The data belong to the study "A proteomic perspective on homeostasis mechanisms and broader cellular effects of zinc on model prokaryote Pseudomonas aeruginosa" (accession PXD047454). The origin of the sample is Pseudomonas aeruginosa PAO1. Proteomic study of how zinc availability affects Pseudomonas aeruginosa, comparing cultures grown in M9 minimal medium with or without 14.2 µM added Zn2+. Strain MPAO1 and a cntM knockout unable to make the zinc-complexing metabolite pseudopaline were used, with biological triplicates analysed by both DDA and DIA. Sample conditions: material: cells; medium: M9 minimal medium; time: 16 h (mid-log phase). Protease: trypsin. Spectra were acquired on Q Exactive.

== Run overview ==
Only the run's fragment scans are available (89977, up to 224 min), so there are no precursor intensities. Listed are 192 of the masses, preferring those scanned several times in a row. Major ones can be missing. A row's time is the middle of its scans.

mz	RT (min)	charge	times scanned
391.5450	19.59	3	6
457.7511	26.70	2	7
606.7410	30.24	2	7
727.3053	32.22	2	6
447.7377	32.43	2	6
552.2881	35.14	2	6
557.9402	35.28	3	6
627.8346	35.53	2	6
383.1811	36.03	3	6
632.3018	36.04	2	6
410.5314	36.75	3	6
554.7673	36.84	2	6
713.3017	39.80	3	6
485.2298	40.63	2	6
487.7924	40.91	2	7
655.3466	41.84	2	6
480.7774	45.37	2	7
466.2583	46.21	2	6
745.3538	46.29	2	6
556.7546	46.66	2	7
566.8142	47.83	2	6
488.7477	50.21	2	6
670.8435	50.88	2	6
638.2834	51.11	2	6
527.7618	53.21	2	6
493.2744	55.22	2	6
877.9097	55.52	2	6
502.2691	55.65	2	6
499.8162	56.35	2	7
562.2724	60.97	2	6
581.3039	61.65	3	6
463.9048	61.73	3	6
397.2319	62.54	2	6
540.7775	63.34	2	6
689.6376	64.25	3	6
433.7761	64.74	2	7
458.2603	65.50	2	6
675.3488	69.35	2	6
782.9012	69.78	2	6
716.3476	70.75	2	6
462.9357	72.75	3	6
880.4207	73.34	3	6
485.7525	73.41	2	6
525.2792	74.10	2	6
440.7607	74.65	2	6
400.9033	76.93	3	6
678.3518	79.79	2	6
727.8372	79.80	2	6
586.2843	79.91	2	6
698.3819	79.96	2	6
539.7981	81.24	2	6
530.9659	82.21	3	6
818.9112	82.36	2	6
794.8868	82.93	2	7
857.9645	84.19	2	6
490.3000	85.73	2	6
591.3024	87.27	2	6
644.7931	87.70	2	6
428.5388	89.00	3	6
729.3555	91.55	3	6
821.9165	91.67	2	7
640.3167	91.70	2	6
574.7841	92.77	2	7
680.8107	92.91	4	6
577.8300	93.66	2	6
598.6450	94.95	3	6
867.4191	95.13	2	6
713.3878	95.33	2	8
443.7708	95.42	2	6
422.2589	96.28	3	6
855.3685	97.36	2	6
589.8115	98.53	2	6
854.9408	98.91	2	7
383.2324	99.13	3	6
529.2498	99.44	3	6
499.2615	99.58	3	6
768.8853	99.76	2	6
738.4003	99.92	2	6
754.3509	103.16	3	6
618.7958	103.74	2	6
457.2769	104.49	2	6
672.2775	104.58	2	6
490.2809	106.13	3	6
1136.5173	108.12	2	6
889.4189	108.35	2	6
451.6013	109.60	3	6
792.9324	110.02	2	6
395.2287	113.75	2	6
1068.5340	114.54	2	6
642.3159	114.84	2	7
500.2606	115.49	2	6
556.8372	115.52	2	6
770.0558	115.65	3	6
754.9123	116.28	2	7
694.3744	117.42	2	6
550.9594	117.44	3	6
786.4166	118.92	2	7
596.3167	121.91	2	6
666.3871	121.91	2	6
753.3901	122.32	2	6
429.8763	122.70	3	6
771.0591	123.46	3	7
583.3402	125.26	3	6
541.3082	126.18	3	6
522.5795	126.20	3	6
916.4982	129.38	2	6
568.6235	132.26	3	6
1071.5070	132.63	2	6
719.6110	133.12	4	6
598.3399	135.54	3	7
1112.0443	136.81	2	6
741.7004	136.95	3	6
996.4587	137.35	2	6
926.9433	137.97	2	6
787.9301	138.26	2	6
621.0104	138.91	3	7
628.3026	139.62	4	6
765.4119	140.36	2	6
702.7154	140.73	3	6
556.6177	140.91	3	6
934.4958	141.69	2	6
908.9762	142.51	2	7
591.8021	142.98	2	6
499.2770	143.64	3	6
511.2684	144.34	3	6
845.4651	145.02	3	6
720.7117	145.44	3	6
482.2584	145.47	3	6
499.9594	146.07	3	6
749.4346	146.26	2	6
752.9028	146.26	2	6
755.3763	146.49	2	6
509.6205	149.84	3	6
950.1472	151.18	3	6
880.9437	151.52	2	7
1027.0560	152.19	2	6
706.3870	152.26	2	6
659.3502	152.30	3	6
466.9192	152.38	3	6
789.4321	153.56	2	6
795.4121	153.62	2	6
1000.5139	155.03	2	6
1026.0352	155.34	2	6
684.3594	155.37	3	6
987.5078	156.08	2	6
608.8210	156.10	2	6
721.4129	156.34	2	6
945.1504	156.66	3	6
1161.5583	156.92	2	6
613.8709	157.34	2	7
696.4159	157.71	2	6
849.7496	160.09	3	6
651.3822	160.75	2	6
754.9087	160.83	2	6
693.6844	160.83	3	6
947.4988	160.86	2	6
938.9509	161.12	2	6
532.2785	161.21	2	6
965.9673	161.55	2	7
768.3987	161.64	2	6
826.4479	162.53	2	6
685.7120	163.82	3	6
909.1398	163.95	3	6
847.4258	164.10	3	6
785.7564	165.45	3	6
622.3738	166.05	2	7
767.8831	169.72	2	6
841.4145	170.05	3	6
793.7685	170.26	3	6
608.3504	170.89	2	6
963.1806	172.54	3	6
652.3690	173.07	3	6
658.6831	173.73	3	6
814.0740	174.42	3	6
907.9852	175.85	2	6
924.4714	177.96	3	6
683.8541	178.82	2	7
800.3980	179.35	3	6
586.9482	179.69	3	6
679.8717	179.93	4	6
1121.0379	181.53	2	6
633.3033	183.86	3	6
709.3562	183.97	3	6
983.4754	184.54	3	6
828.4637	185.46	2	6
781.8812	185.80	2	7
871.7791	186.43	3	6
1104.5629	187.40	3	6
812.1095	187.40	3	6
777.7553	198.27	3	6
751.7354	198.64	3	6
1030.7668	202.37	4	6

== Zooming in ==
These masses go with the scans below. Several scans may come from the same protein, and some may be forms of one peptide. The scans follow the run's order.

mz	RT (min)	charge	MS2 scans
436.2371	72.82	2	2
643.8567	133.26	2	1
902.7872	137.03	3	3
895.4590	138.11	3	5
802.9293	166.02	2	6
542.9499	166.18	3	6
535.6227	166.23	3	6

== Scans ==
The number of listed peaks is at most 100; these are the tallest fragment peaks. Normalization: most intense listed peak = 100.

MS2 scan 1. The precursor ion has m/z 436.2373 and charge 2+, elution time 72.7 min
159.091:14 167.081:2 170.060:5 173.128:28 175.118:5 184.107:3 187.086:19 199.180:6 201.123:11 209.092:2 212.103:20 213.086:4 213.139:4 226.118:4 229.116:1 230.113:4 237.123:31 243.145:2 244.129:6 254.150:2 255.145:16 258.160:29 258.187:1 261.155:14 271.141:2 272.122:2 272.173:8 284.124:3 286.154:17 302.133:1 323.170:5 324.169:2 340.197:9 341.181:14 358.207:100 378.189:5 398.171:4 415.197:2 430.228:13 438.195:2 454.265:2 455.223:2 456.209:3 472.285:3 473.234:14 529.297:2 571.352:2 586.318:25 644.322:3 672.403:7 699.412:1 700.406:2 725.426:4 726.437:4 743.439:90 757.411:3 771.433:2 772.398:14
Identified fragments: 261.155 y2 +NK | 358.207 y3 +P | 473.234 y4 +D | 237.123 y4++ | 586.318 y5 +L | 772.398 y6 +W | 286.154 b2 +VW | 243.145 y2-H2O | 244.129 y2-NH3 | 340.197 y3-H2O | 341.181 y3-NH3 | 455.223 y4-H2O | 456.209 y4-NH3 | 378.189 y6-NH3++ | 258.160 a2 | 184.107 internal-PN-CO | 201.123 internal-LD-CO | 212.103 internal-PN | 213.086 internal-DP | 229.116 internal-LD | 415.197 internal-WLD | 159.091 W immonium
Sequences that fit:
1. VWLDPNK, secure
Source protein: Efflux pump membrane transporter (mexF, Q9I0Y8)

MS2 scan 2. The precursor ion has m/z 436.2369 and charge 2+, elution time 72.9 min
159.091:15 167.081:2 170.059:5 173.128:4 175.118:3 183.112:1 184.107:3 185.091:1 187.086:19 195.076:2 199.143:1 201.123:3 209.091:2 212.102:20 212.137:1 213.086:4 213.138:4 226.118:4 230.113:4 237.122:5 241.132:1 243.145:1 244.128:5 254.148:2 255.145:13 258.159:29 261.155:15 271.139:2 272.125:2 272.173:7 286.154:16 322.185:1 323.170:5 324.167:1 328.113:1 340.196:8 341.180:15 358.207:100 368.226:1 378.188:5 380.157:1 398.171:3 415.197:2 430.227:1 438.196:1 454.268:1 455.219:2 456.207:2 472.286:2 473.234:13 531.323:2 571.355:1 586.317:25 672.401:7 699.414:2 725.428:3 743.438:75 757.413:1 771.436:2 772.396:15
Same precursor as scan 1 and at about the same time. Shared peaks include that scan's b2, y2, y3, y4, y4++, y5 and y6.
Identified fragments: 261.155 y2 +NK | 358.207 y3 +P | 473.234 y4 +D | 237.122 y4++ | 586.317 y5 +L | 772.396 y6 +W | 286.154 b2 +VW | 243.145 y2-H2O | 244.128 y2-NH3 | 340.196 y3-H2O | 341.180 y3-NH3 | 455.219 y4-H2O | 456.207 y4-NH3 | 378.188 y6-NH3++ | 258.159 a2 | 184.107 internal-PN-CO | 185.091 internal-DP-CO | 212.102 internal-PN | 213.086 internal-DP | 415.197 internal-WLD | 159.091 W immonium
Sequences that fit:
1. VWLDPNK, secure
Source protein: Efflux pump membrane transporter (mexF, Q9I0Y8)

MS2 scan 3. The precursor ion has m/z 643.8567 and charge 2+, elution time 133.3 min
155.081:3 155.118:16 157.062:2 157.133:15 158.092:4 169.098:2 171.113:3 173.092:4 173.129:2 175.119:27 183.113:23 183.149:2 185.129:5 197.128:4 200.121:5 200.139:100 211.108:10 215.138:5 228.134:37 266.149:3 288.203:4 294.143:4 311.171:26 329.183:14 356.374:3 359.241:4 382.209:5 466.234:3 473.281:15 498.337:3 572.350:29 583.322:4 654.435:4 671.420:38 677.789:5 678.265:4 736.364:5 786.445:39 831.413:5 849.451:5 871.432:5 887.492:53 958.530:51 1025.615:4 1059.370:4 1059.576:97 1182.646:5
Identified fragments: 175.119 y1 +R | 288.203 y2 +I | 359.241 y3 +A | 473.281 y4 +N | 572.350 y5 +V | 671.420 y6 +V | 786.445 y7 +D | 887.492 y8 +T | 958.530 y9 +A | 1059.576 y10 +T | 228.134 b2 +NL | 329.183 b3 +T | 158.092 y1-NH3 | 211.108 b2-NH3 | 311.171 b3-H2O | 382.209 b4-H2O | 200.139 a2 | 155.081 internal-TA-H2O | 157.133 internal-AI-CO | 173.092 internal-TA | 185.129 internal-AI | 197.128 internal-LT-H2O | 215.138 internal-LT
Sequences that fit:
1. NLTATDVVNAIR, secure
Source protein: Efflux pump membrane transporter (mexF, Q9I0Y8)

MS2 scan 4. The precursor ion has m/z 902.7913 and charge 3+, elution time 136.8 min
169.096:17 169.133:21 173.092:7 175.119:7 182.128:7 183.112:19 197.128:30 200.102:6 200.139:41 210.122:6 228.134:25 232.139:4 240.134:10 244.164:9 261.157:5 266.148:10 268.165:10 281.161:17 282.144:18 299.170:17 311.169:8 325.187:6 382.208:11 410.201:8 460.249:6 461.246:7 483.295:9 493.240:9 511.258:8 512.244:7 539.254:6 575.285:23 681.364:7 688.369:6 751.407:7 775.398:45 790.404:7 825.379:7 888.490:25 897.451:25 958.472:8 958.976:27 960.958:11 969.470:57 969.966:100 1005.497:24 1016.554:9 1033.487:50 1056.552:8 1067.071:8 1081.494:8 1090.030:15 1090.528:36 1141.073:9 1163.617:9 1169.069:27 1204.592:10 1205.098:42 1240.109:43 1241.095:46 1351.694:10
Identified fragments: 175.119 y1 +R | 232.139 y2 +G | 461.246 y4 +TQ | 575.285 y5 +N | 688.369 y6 +I | 775.398 y7 +S | 888.490 y8 +L | 1016.554 y9 +Q | 1163.617 y10 +F | 1351.694 y12 +TS | 969.470 y18++ | 1033.487 y20++ +GA | 1090.030 y21++ +L | 1169.069 y23++ +GT | 1204.592 y24++ +A | 1240.109 y25++ +A | 228.134 b2 +QV | 299.170 b3 +A | 960.958 y18-NH3++ | 210.122 b2-H2O | 281.161 b3-H2O | 282.144 b3-NH3 | 410.201 b5-NH3 | 511.258 b6-NH3 | 681.364 b8-NH3 | 751.407 b9-H2O | 200.139 a2 | 169.096 internal-AP | 200.102 internal-AAG | 266.148 internal-APP | 969.966 y18++ isotope | 1090.528 y21++ isotope
Sequences that fit:
1. QVAAGTLGAPPAPSDTSFQLSINTQGR, carrying a sodium ion in place of a proton (+21.982 Da) at an undetermined site, probable
Source protein: Efflux pump membrane transporter (mexF, Q9I0Y8)

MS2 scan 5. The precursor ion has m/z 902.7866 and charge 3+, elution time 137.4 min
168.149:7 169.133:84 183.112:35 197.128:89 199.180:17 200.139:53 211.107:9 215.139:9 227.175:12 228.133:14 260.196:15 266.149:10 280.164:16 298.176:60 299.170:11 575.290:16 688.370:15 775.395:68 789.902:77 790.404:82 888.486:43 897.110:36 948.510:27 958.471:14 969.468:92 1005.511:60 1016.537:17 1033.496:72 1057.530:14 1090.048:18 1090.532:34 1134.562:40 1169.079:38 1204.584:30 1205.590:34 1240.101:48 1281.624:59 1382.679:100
Identified fragments: 575.290 y5 | 688.370 y6 +I | 775.395 y7 +S | 888.486 y8 +L | 1016.537 y9 +Q | 969.468 y18++ | 1033.496 y20++ +GA | 1090.048 y21++ +L | 1169.079 y23++ +GT | 1204.584 y24++ +A | 1240.101 y25++ +A | 228.133 b2 +QV | 299.170 b3 +A | 211.107 b2-NH3 | 200.139 a2 | 897.110 precursor-NH3+++ | 266.149 internal-APP
Sequences that fit:
1. QVAAGTLGAPPAPSDTSFQLSINTQGR with a sodium ion in place of a proton (+21.982 Da) (unlocalised), uncertain
Source protein: Efflux pump membrane transporter (mexF, Q9I0Y8), if the peptide is right

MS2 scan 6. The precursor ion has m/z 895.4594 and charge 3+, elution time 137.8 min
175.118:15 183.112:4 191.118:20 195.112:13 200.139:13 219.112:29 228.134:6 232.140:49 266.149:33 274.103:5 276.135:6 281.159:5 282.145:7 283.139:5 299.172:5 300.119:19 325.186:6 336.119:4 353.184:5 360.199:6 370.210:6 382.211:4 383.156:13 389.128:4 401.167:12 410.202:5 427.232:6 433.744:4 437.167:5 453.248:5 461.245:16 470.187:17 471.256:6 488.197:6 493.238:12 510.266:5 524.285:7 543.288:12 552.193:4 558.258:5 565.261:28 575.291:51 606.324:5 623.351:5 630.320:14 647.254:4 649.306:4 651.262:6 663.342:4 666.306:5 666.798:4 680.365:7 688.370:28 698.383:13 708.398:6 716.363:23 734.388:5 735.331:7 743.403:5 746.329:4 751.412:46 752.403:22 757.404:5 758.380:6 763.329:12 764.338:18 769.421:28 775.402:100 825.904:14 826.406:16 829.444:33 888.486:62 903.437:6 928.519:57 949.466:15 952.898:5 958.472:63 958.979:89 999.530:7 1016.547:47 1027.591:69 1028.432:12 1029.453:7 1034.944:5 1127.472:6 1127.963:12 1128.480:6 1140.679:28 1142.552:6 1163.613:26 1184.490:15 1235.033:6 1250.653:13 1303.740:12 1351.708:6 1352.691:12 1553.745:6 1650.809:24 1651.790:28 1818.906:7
Against scan 4, the neutral mass is about 22.00 Da lighter. Shared peaks include that scan's y4, y5, y6, y7, y8, y9, y10 and y12. Shifted by that mass, divided by the ion's charge: scan 4's y18++ to 958.472.
Identified fragments: 175.118 y1 +R | 232.140 y2 +G | 360.199 y3 +Q | 461.245 y4 +T | 575.291 y5 +N | 688.370 y6 +I | 775.402 y7 +S | 888.486 y8 +L | 1016.547 y9 +Q | 1163.613 y10 +F | 1250.653 y11 +S | 1351.708 y12 +T | 1553.745 y14 +SD | 1650.809 y15 +P | 825.904 y15++ | 1818.906 y17 +PA | 958.472 y18++ +P | 228.134 b2 +QV | 299.172 b3 +A | 370.210 b4 +A | 427.232 b5 +G | 698.383 b8 +TLG | 769.421 b9 +A | 558.258 y5-NH3 | 757.404 y7-H2O | 758.380 y7-NH3 | 999.530 y9-NH3 | 949.466 y18-H2O++ | 281.159 b3-H2O | 282.145 b3-NH3 | 353.184 b4-NH3 | 410.202 b5-NH3 | 510.266 b6-H2O | 623.351 b7-H2O | 680.365 b8-H2O | 751.412 b9-H2O | 752.403 b9-NH3 | 1651.790 b18-NH3 | 200.139 a2 | 195.112 internal-PP | 266.149 internal-APP | 276.135 internal-FQ | 300.119 internal-PSD | 401.167 internal-PSDT | 488.197 internal-PSDTS | 565.261 internal-PPAPSD | 826.406 y15++ isotope | 958.979 y18++ isotope
Sequences that fit:
1. QVAAGTLGAPPAPSDTSFQLSINTQGR, secure
Source protein: Efflux pump membrane transporter (mexF, Q9I0Y8)

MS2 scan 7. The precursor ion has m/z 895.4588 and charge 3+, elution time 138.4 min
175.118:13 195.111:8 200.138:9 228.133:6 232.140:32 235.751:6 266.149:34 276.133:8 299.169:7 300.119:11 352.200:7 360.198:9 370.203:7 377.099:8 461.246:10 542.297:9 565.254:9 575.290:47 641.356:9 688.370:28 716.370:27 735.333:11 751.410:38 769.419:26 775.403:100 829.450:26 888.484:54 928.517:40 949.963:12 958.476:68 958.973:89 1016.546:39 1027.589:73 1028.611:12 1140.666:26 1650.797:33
The same precursor as scan 6. The peaks in common include scan 6's y4, y5, y6, y7, y8, y9, y15 and y18++.
Identified fragments: 175.118 y1 +R | 232.140 y2 +G | 360.198 y3 +Q | 461.246 y4 +T | 575.290 y5 +N | 688.370 y6 +I | 775.403 y7 +S | 888.484 y8 +L | 1016.546 y9 +Q | 1650.797 y15 | 958.476 y18++ +PPA | 228.133 b2 +QV | 299.169 b3 +A | 370.203 b4 +A | 641.356 b7 +GTL | 769.419 b9 +GA | 949.963 y18-NH3++ | 352.200 b4-H2O | 751.410 b9-H2O | 200.138 a2 | 195.111 internal-PP | 266.149 internal-APP | 276.133 internal-FQ | 300.119 internal-PSD | 958.973 y18++ isotope
Sequences that fit:
1. QVAAGTLGAPPAPSDTSFQLSINTQGR, secure
Source protein: Efflux pump membrane transporter (mexF, Q9I0Y8)

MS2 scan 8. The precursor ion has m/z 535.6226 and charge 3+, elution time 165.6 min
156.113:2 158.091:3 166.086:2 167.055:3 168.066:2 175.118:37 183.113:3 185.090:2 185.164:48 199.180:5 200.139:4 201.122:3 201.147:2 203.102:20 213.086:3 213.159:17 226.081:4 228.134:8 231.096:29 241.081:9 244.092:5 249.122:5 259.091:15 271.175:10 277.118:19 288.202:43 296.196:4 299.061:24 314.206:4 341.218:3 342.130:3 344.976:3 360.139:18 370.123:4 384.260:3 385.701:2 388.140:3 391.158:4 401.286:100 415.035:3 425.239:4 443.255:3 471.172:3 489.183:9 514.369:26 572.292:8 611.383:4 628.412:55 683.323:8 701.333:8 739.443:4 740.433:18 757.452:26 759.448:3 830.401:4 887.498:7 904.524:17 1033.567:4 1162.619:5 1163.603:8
Identified fragments: 175.118 y1 +R | 288.202 y2 +I | 401.286 y3 +I | 201.147 y3++ | 514.369 y4 +I | 628.412 y5 +N | 757.452 y6 +E | 904.524 y7 +F | 1033.567 y8 +E | 1162.619 y9 +E | 213.159 b2 +LV | 314.206 b3 +T | 572.292 b5 +EE | 701.333 b6 +E | 158.091 y1-NH3 | 271.175 y2-NH3 | 384.260 y3-NH3 | 611.383 y5-NH3 | 739.443 y6-H2O | 740.433 y6-NH3 | 887.498 y7-NH3 | 296.196 b3-H2O | 425.239 b4-H2O | 683.323 b6-H2O | 185.164 a2 | 183.113 internal-VT-H2O | 200.139 internal-NI-CO | 201.122 internal-VT | 203.102 internal-TE-CO | 213.086 internal-TE-H2O | 226.081 internal-EN-H2O | 228.134 internal-NI | 231.096 internal-TE | 241.081 internal-EE-H2O | 244.092 internal-EN | 249.122 internal-EF-CO | 259.091 internal-EE | 277.118 internal-EF | 341.218 internal-NII | 342.130 internal-TEE-H2O | 360.139 internal-TEE | 391.158 internal-FEN | 489.183 internal-TEEE
Sequences that fit:
1. LVTEEEFENIIIR, secure
Source protein: Efflux pump membrane transporter (mexF, Q9I0Y8)

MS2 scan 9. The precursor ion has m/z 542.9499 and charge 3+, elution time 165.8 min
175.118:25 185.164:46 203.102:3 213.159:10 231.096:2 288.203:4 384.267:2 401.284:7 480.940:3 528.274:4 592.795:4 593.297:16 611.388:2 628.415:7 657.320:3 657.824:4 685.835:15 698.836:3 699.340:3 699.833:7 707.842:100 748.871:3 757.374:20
Against scan 8, the neutral mass is about 21.98 Da heavier. The peaks in common include scan 8's b2, y1, y2, y3 and y5.
Identified fragments: 175.118 y1 +R | 288.203 y2 +I | 401.284 y3 +I | 628.415 y5 +NI | 528.274 y8++ +E[+21.9819]FE | 592.795 y9++ +E | 657.320 y10++ +E | 707.842 y11++ +T | 757.374 y12++ +V | 213.159 b2 +LV | 384.267 y3-NH3 | 611.388 y5-NH3 | 698.836 y11-H2O++ | 699.340 y11-NH3++ | 748.871 y12-NH3++ | 185.164 a2 | 203.102 internal-TE-CO | 231.096 internal-TE | 657.824 y10++ isotope
Sequences that fit:
1. LVTEEEFENIIIR + a sodium ion in place of a proton (+21.982 Da) (site open), probable
Source protein: Efflux pump membrane transporter (mexF, Q9I0Y8)

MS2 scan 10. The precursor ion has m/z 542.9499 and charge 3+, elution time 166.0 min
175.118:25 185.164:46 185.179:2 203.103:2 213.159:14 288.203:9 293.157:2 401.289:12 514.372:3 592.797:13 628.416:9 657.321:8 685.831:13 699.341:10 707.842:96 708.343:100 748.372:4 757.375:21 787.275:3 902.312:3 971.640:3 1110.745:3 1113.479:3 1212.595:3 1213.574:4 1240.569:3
Same precursor as scan 9 and at about the same time. A modification may sit on another residue here, which would move the fragments between the two sites. The peaks in common include scan 9's y1, y2, y3, y5, y9++, y10++, y11++ and y12++.
Identified fragments: 175.118 y1 +R | 288.203 y2 +I | 401.289 y3 +I | 514.372 y4 +I | 628.416 y5 +N | 592.797 y9++ | 657.321 y10++ +E | 707.842 y11++ +T | 757.375 y12++ +V | 213.159 b2 +LV | 1113.479 b9 | 699.341 y11-NH3++ | 748.372 y12-H2O++ | 185.164 a2 | 708.343 y11++ isotope
Sequences that fit:
1. LVTEEEFENIIIR, carrying a sodium ion in place of a proton (+21.982 Da) at an undetermined site, probable
Source protein: Efflux pump membrane transporter (mexF, Q9I0Y8)

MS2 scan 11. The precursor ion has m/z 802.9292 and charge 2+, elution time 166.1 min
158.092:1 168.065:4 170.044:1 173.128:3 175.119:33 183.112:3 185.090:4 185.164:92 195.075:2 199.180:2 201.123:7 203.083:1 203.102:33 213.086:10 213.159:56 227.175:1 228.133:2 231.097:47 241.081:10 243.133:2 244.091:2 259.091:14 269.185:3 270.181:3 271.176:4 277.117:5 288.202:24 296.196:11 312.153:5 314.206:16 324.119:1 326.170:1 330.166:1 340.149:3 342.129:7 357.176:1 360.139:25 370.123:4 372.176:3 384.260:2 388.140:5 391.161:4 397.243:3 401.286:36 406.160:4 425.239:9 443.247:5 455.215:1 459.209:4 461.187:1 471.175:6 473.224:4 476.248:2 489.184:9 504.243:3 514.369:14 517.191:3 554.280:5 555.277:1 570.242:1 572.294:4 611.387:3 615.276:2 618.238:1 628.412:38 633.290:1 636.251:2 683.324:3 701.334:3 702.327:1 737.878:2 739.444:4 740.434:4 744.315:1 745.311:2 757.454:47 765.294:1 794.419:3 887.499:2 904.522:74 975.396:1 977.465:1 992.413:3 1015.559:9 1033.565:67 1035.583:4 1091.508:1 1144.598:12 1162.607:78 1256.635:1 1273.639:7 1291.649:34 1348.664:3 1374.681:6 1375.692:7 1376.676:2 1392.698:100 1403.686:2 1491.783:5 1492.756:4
Same neutral mass as scan 8, in a different charge state. Shared peaks include that scan's y2, y3, y4, y5, y6, y7, y8 and y9.
Identified fragments: 175.119 y1 +R | 288.202 y2 +I | 401.286 y3 +I | 514.369 y4 +I | 628.412 y5 +N | 757.454 y6 +E | 904.522 y7 +F | 1033.565 y8 +E | 1162.607 y9 +E | 1291.649 y10 +E | 1392.698 y11 +T | 213.159 b2 +LV | 314.206 b3 +T | 443.247 b4 +E | 572.294 b5 +E | 701.334 b6 +E | 158.092 y1-NH3 | 271.176 y2-NH3 | 384.260 y3-NH3 | 611.387 y5-NH3 | 739.444 y6-H2O | 740.434 y6-NH3 | 887.499 y7-NH3 | 1015.559 y8-H2O | 1144.598 y9-H2O | 1273.639 y10-H2O | 1374.681 y11-H2O | 737.878 y12-NH3++ | 296.196 b3-H2O | 425.239 b4-H2O | 554.280 b5-H2O | 683.324 b6-H2O | 185.164 a2 | 794.419 precursor-NH3++ | 173.128 internal-VT-CO | 183.112 internal-VT-H2O | 199.180 internal-II-CO | 201.123 internal-VT | 203.102 internal-TE-CO | 213.086 internal-TE-H2O | 227.175 internal-II | 228.133 internal-NI | 231.097 internal-TE | 241.081 internal-EE-H2O | 244.091 internal-EN | 259.091 internal-EE | 277.117 internal-EF | 312.153 internal-VTE-H2O | 330.166 internal-VTE | 342.129 internal-TEE-H2O | 357.176 internal-ENI | 360.139 internal-TEE | 391.161 internal-FEN | 406.160 internal-EEF | 459.209 internal-VTEE | 489.184 internal-TEEE | 504.243 internal-FENI | 1375.692 y11-H2O isotope
Sequences that fit:
1. LVTEEEFENIIIR, secure
Source protein: Efflux pump membrane transporter (mexF, Q9I0Y8)

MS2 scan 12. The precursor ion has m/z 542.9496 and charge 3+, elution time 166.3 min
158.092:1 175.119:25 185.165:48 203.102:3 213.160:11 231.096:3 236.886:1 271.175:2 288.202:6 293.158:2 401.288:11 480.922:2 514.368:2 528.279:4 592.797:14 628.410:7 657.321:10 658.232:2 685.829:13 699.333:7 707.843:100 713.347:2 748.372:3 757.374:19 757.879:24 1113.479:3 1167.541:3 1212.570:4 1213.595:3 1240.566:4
The same precursor as scan 9. Shared peaks include scan 9's y2, y3, y5, y8++, y9++, y10++, y11++ and y12++.
Identified fragments: 175.119 y1 +R | 288.202 y2 +I | 401.288 y3 +I | 514.368 y4 +I | 628.410 y5 +N | 528.279 y8++ +E[+21.9819]FE | 592.797 y9++ +E | 657.321 y10++ +E | 707.843 y11++ +T | 757.374 y12++ +V | 213.160 b2 +LV | 1113.479 b9 | 158.092 y1-NH3 | 271.175 y2-NH3 | 699.333 y11-NH3++ | 748.372 y12-H2O++ | 185.165 a2 | 203.102 internal-TE-CO | 231.096 internal-TE | 757.879 y12++ isotope
Sequences that fit:
1. LVTEEEFENIIIR with a sodium ion in place of a proton (+21.982 Da) (unlocalised), probable
Source protein: Efflux pump membrane transporter (mexF, Q9I0Y8)

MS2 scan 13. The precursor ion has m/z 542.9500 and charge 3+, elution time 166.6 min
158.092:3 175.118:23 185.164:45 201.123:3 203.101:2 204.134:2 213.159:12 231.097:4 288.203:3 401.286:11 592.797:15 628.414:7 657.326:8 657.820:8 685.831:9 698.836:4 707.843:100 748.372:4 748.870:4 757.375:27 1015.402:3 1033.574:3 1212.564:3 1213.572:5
The same precursor as scan 9. A modification may sit on another residue here, which would move the fragments between the two sites. Recurring here: scan 9's y1, y2, y3, y5, y9++, y10++, y11++ and y12++.
Identified fragments: 175.118 y1 +R | 288.203 y2 +I | 401.286 y3 +I | 628.414 y5 +NI | 1033.574 y8 +EFE | 592.797 y9++ +E[+21.9819] | 657.326 y10++ +E | 707.843 y11++ +T | 757.375 y12++ +V | 213.159 b2 +LV | 158.092 y1-NH3 | 698.836 y11-H2O++ | 748.372 y12-H2O++ | 748.870 y12-NH3++ | 185.164 a2 | 201.123 internal-VT | 203.101 internal-TE-CO | 231.097 internal-TE
Sequences that fit:
1. LVTEEEFENIIIR plus a sodium ion in place of a proton (+21.982 Da), site not determined, probable
Source protein: Efflux pump membrane transporter (mexF, Q9I0Y8)

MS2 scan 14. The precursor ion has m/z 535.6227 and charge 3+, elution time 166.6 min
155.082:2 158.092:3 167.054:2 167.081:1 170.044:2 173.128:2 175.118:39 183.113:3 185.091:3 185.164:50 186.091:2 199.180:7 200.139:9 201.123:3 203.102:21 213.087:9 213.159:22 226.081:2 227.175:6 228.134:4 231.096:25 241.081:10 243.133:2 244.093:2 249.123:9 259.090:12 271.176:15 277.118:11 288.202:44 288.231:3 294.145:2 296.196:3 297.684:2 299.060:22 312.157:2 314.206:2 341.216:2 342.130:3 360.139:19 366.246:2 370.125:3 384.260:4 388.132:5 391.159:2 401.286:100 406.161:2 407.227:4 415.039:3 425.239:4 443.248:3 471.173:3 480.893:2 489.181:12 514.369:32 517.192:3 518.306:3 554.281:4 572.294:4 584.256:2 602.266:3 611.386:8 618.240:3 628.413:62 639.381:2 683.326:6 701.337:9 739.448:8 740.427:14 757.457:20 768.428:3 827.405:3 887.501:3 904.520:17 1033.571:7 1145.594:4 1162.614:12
Same precursor as scan 8. Shared peaks include scan 8's y2, y3, y4, y5, y6, y7, y8 and y9.
Identified fragments: 175.118 y1 +R | 288.202 y2 +I | 401.286 y3 +I | 514.369 y4 +I | 628.413 y5 +N | 757.457 y6 +E | 904.520 y7 +F | 1033.571 y8 +E | 1162.614 y9 +E | 213.159 b2 +LV | 314.206 b3 +T | 443.248 b4 +E | 572.294 b5 +E | 701.337 b6 +E | 158.092 y1-NH3 | 271.176 y2-NH3 | 384.260 y3-NH3 | 611.386 y5-NH3 | 739.448 y6-H2O | 740.427 y6-NH3 | 887.501 y7-NH3 | 1145.594 y9-NH3 | 296.196 b3-H2O | 425.239 b4-H2O | 554.281 b5-H2O | 683.326 b6-H2O | 185.164 a2 | 173.128 internal-VT-CO | 183.113 internal-VT-H2O | 199.180 internal-II-CO | 200.139 internal-NI-CO | 201.123 internal-VT | 203.102 internal-TE-CO | 213.087 internal-TE-H2O | 226.081 internal-EN-H2O | 227.175 internal-II | 228.134 internal-NI | 231.096 internal-TE | 241.081 internal-EE-H2O | 244.093 internal-EN | 249.123 internal-EF-CO | 259.090 internal-EE | 277.118 internal-EF | 341.216 internal-NII | 342.130 internal-TEE-H2O | 360.139 internal-TEE | 370.125 internal-EEE-H2O | 388.132 internal-EEE | 391.159 internal-FEN | 406.161 internal-EEF | 489.181 internal-TEEE
Sequences that fit:
1. LVTEEEFENIIIR, secure
Source protein: Efflux pump membrane transporter (mexF, Q9I0Y8)

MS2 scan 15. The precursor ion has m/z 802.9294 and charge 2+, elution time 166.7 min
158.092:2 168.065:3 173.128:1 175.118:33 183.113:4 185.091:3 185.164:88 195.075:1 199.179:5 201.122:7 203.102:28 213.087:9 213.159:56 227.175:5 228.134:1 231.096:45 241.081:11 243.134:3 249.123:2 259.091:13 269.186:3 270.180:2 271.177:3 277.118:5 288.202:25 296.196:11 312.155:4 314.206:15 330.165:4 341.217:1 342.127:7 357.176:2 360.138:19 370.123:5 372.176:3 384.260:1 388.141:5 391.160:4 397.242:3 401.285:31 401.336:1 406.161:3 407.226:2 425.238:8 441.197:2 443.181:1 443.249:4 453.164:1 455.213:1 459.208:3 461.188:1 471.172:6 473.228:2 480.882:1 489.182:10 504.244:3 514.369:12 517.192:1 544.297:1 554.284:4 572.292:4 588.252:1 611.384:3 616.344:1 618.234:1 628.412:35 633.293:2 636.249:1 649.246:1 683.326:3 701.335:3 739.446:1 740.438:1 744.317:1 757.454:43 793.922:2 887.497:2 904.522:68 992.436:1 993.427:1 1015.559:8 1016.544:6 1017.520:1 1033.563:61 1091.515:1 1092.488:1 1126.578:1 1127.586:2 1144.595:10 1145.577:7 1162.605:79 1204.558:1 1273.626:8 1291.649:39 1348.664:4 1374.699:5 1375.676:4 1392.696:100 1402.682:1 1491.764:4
The same precursor as scan 11. Shared peaks include scan 11's y4, y5, y6, y7, y8, y9, y10 and y11.
Identified fragments: 175.118 y1 +R | 288.202 y2 +I | 401.285 y3 +I | 514.369 y4 +I | 628.412 y5 +N | 757.454 y6 +E | 904.522 y7 +F | 1033.563 y8 +E | 1162.605 y9 +E | 1291.649 y10 +E | 1392.696 y11 +T | 1491.764 y12 +V | 213.159 b2 +LV | 314.206 b3 +T | 443.249 b4 +E | 572.292 b5 +E | 701.335 b6 +E | 158.092 y1-NH3 | 271.177 y2-NH3 | 384.260 y3-NH3 | 611.384 y5-NH3 | 739.446 y6-H2O | 887.497 y7-NH3 | 1015.559 y8-H2O | 1016.544 y8-NH3 | 1144.595 y9-H2O | 1145.577 y9-NH3 | 1375.676 y11-NH3 | 296.196 b3-H2O | 425.238 b4-H2O | 554.284 b5-H2O | 683.326 b6-H2O | 185.164 a2 | 544.297 a5 | 793.922 precursor-H2O++ | 173.128 internal-VT-CO | 183.113 internal-VT-H2O | 199.179 internal-II-CO | 201.122 internal-VT | 203.102 internal-TE-CO | 213.087 internal-TE-H2O | 227.175 internal-II | 228.134 internal-NI | 231.096 internal-TE | 241.081 internal-EE-H2O | 249.123 internal-EF-CO | 259.091 internal-EE | 277.118 internal-EF | 312.155 internal-VTE-H2O | 330.165 internal-VTE | 341.217 internal-NII | 342.127 internal-TEE-H2O | 357.176 internal-ENI | 360.138 internal-TEE | 391.160 internal-FEN | 406.161 internal-EEF | 459.208 internal-VTEE | 489.182 internal-TEEE | 504.244 internal-FENI
Sequences that fit:
1. LVTEEEFENIIIR, secure
Source protein: Efflux pump membrane transporter (mexF, Q9I0Y8)

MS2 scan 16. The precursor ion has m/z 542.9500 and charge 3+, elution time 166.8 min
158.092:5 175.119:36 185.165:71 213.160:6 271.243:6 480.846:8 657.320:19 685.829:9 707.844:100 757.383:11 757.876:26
Identified fragments: 175.119 y1 +R | 657.320 y10++ | 707.844 y11++ +T | 757.383 y12++ +V | 213.160 b2 +LV | 158.092 y1-NH3 | 185.165 a2
Sequences that fit:
1. LVTEEEFENIIIR and a sodium ion in place of a proton (+21.982 Da), position not fixed by the fragments, uncertain
Source protein: Efflux pump membrane transporter (mexF, Q9I0Y8), if the peptide is right

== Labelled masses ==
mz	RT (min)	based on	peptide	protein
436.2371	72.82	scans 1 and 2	VWLDPNK	mexF
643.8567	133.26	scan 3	NLTATDVVNAIR	mexF
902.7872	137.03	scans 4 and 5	QVAAGTLGAPPAPSDTSFQLSINTQGR, carrying a sodium ion in place of a proton (+21.982 Da) at an undetermined site	mexF
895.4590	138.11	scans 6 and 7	QVAAGTLGAPPAPSDTSFQLSINTQGR	mexF
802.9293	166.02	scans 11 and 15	LVTEEEFENIIIR	mexF
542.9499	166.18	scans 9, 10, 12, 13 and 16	LVTEEEFENIIIR with a sodium ion in place of a proton (+21.982 Da) (unlocalised)	mexF
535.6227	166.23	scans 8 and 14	LVTEEEFENIIIR	mexF

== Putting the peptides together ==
- Scans 1, 2, 3, 4, 6, 7, 8, 9, 10, 11, 12, 13, 14 and 15: 4 peptides of Efflux pump membrane transporter (mexF, Q9I0Y8). These scans cover residues 189-195, 200-211 and 216-255 of its 1062 residues. Scans 5 and 16 may belong here too.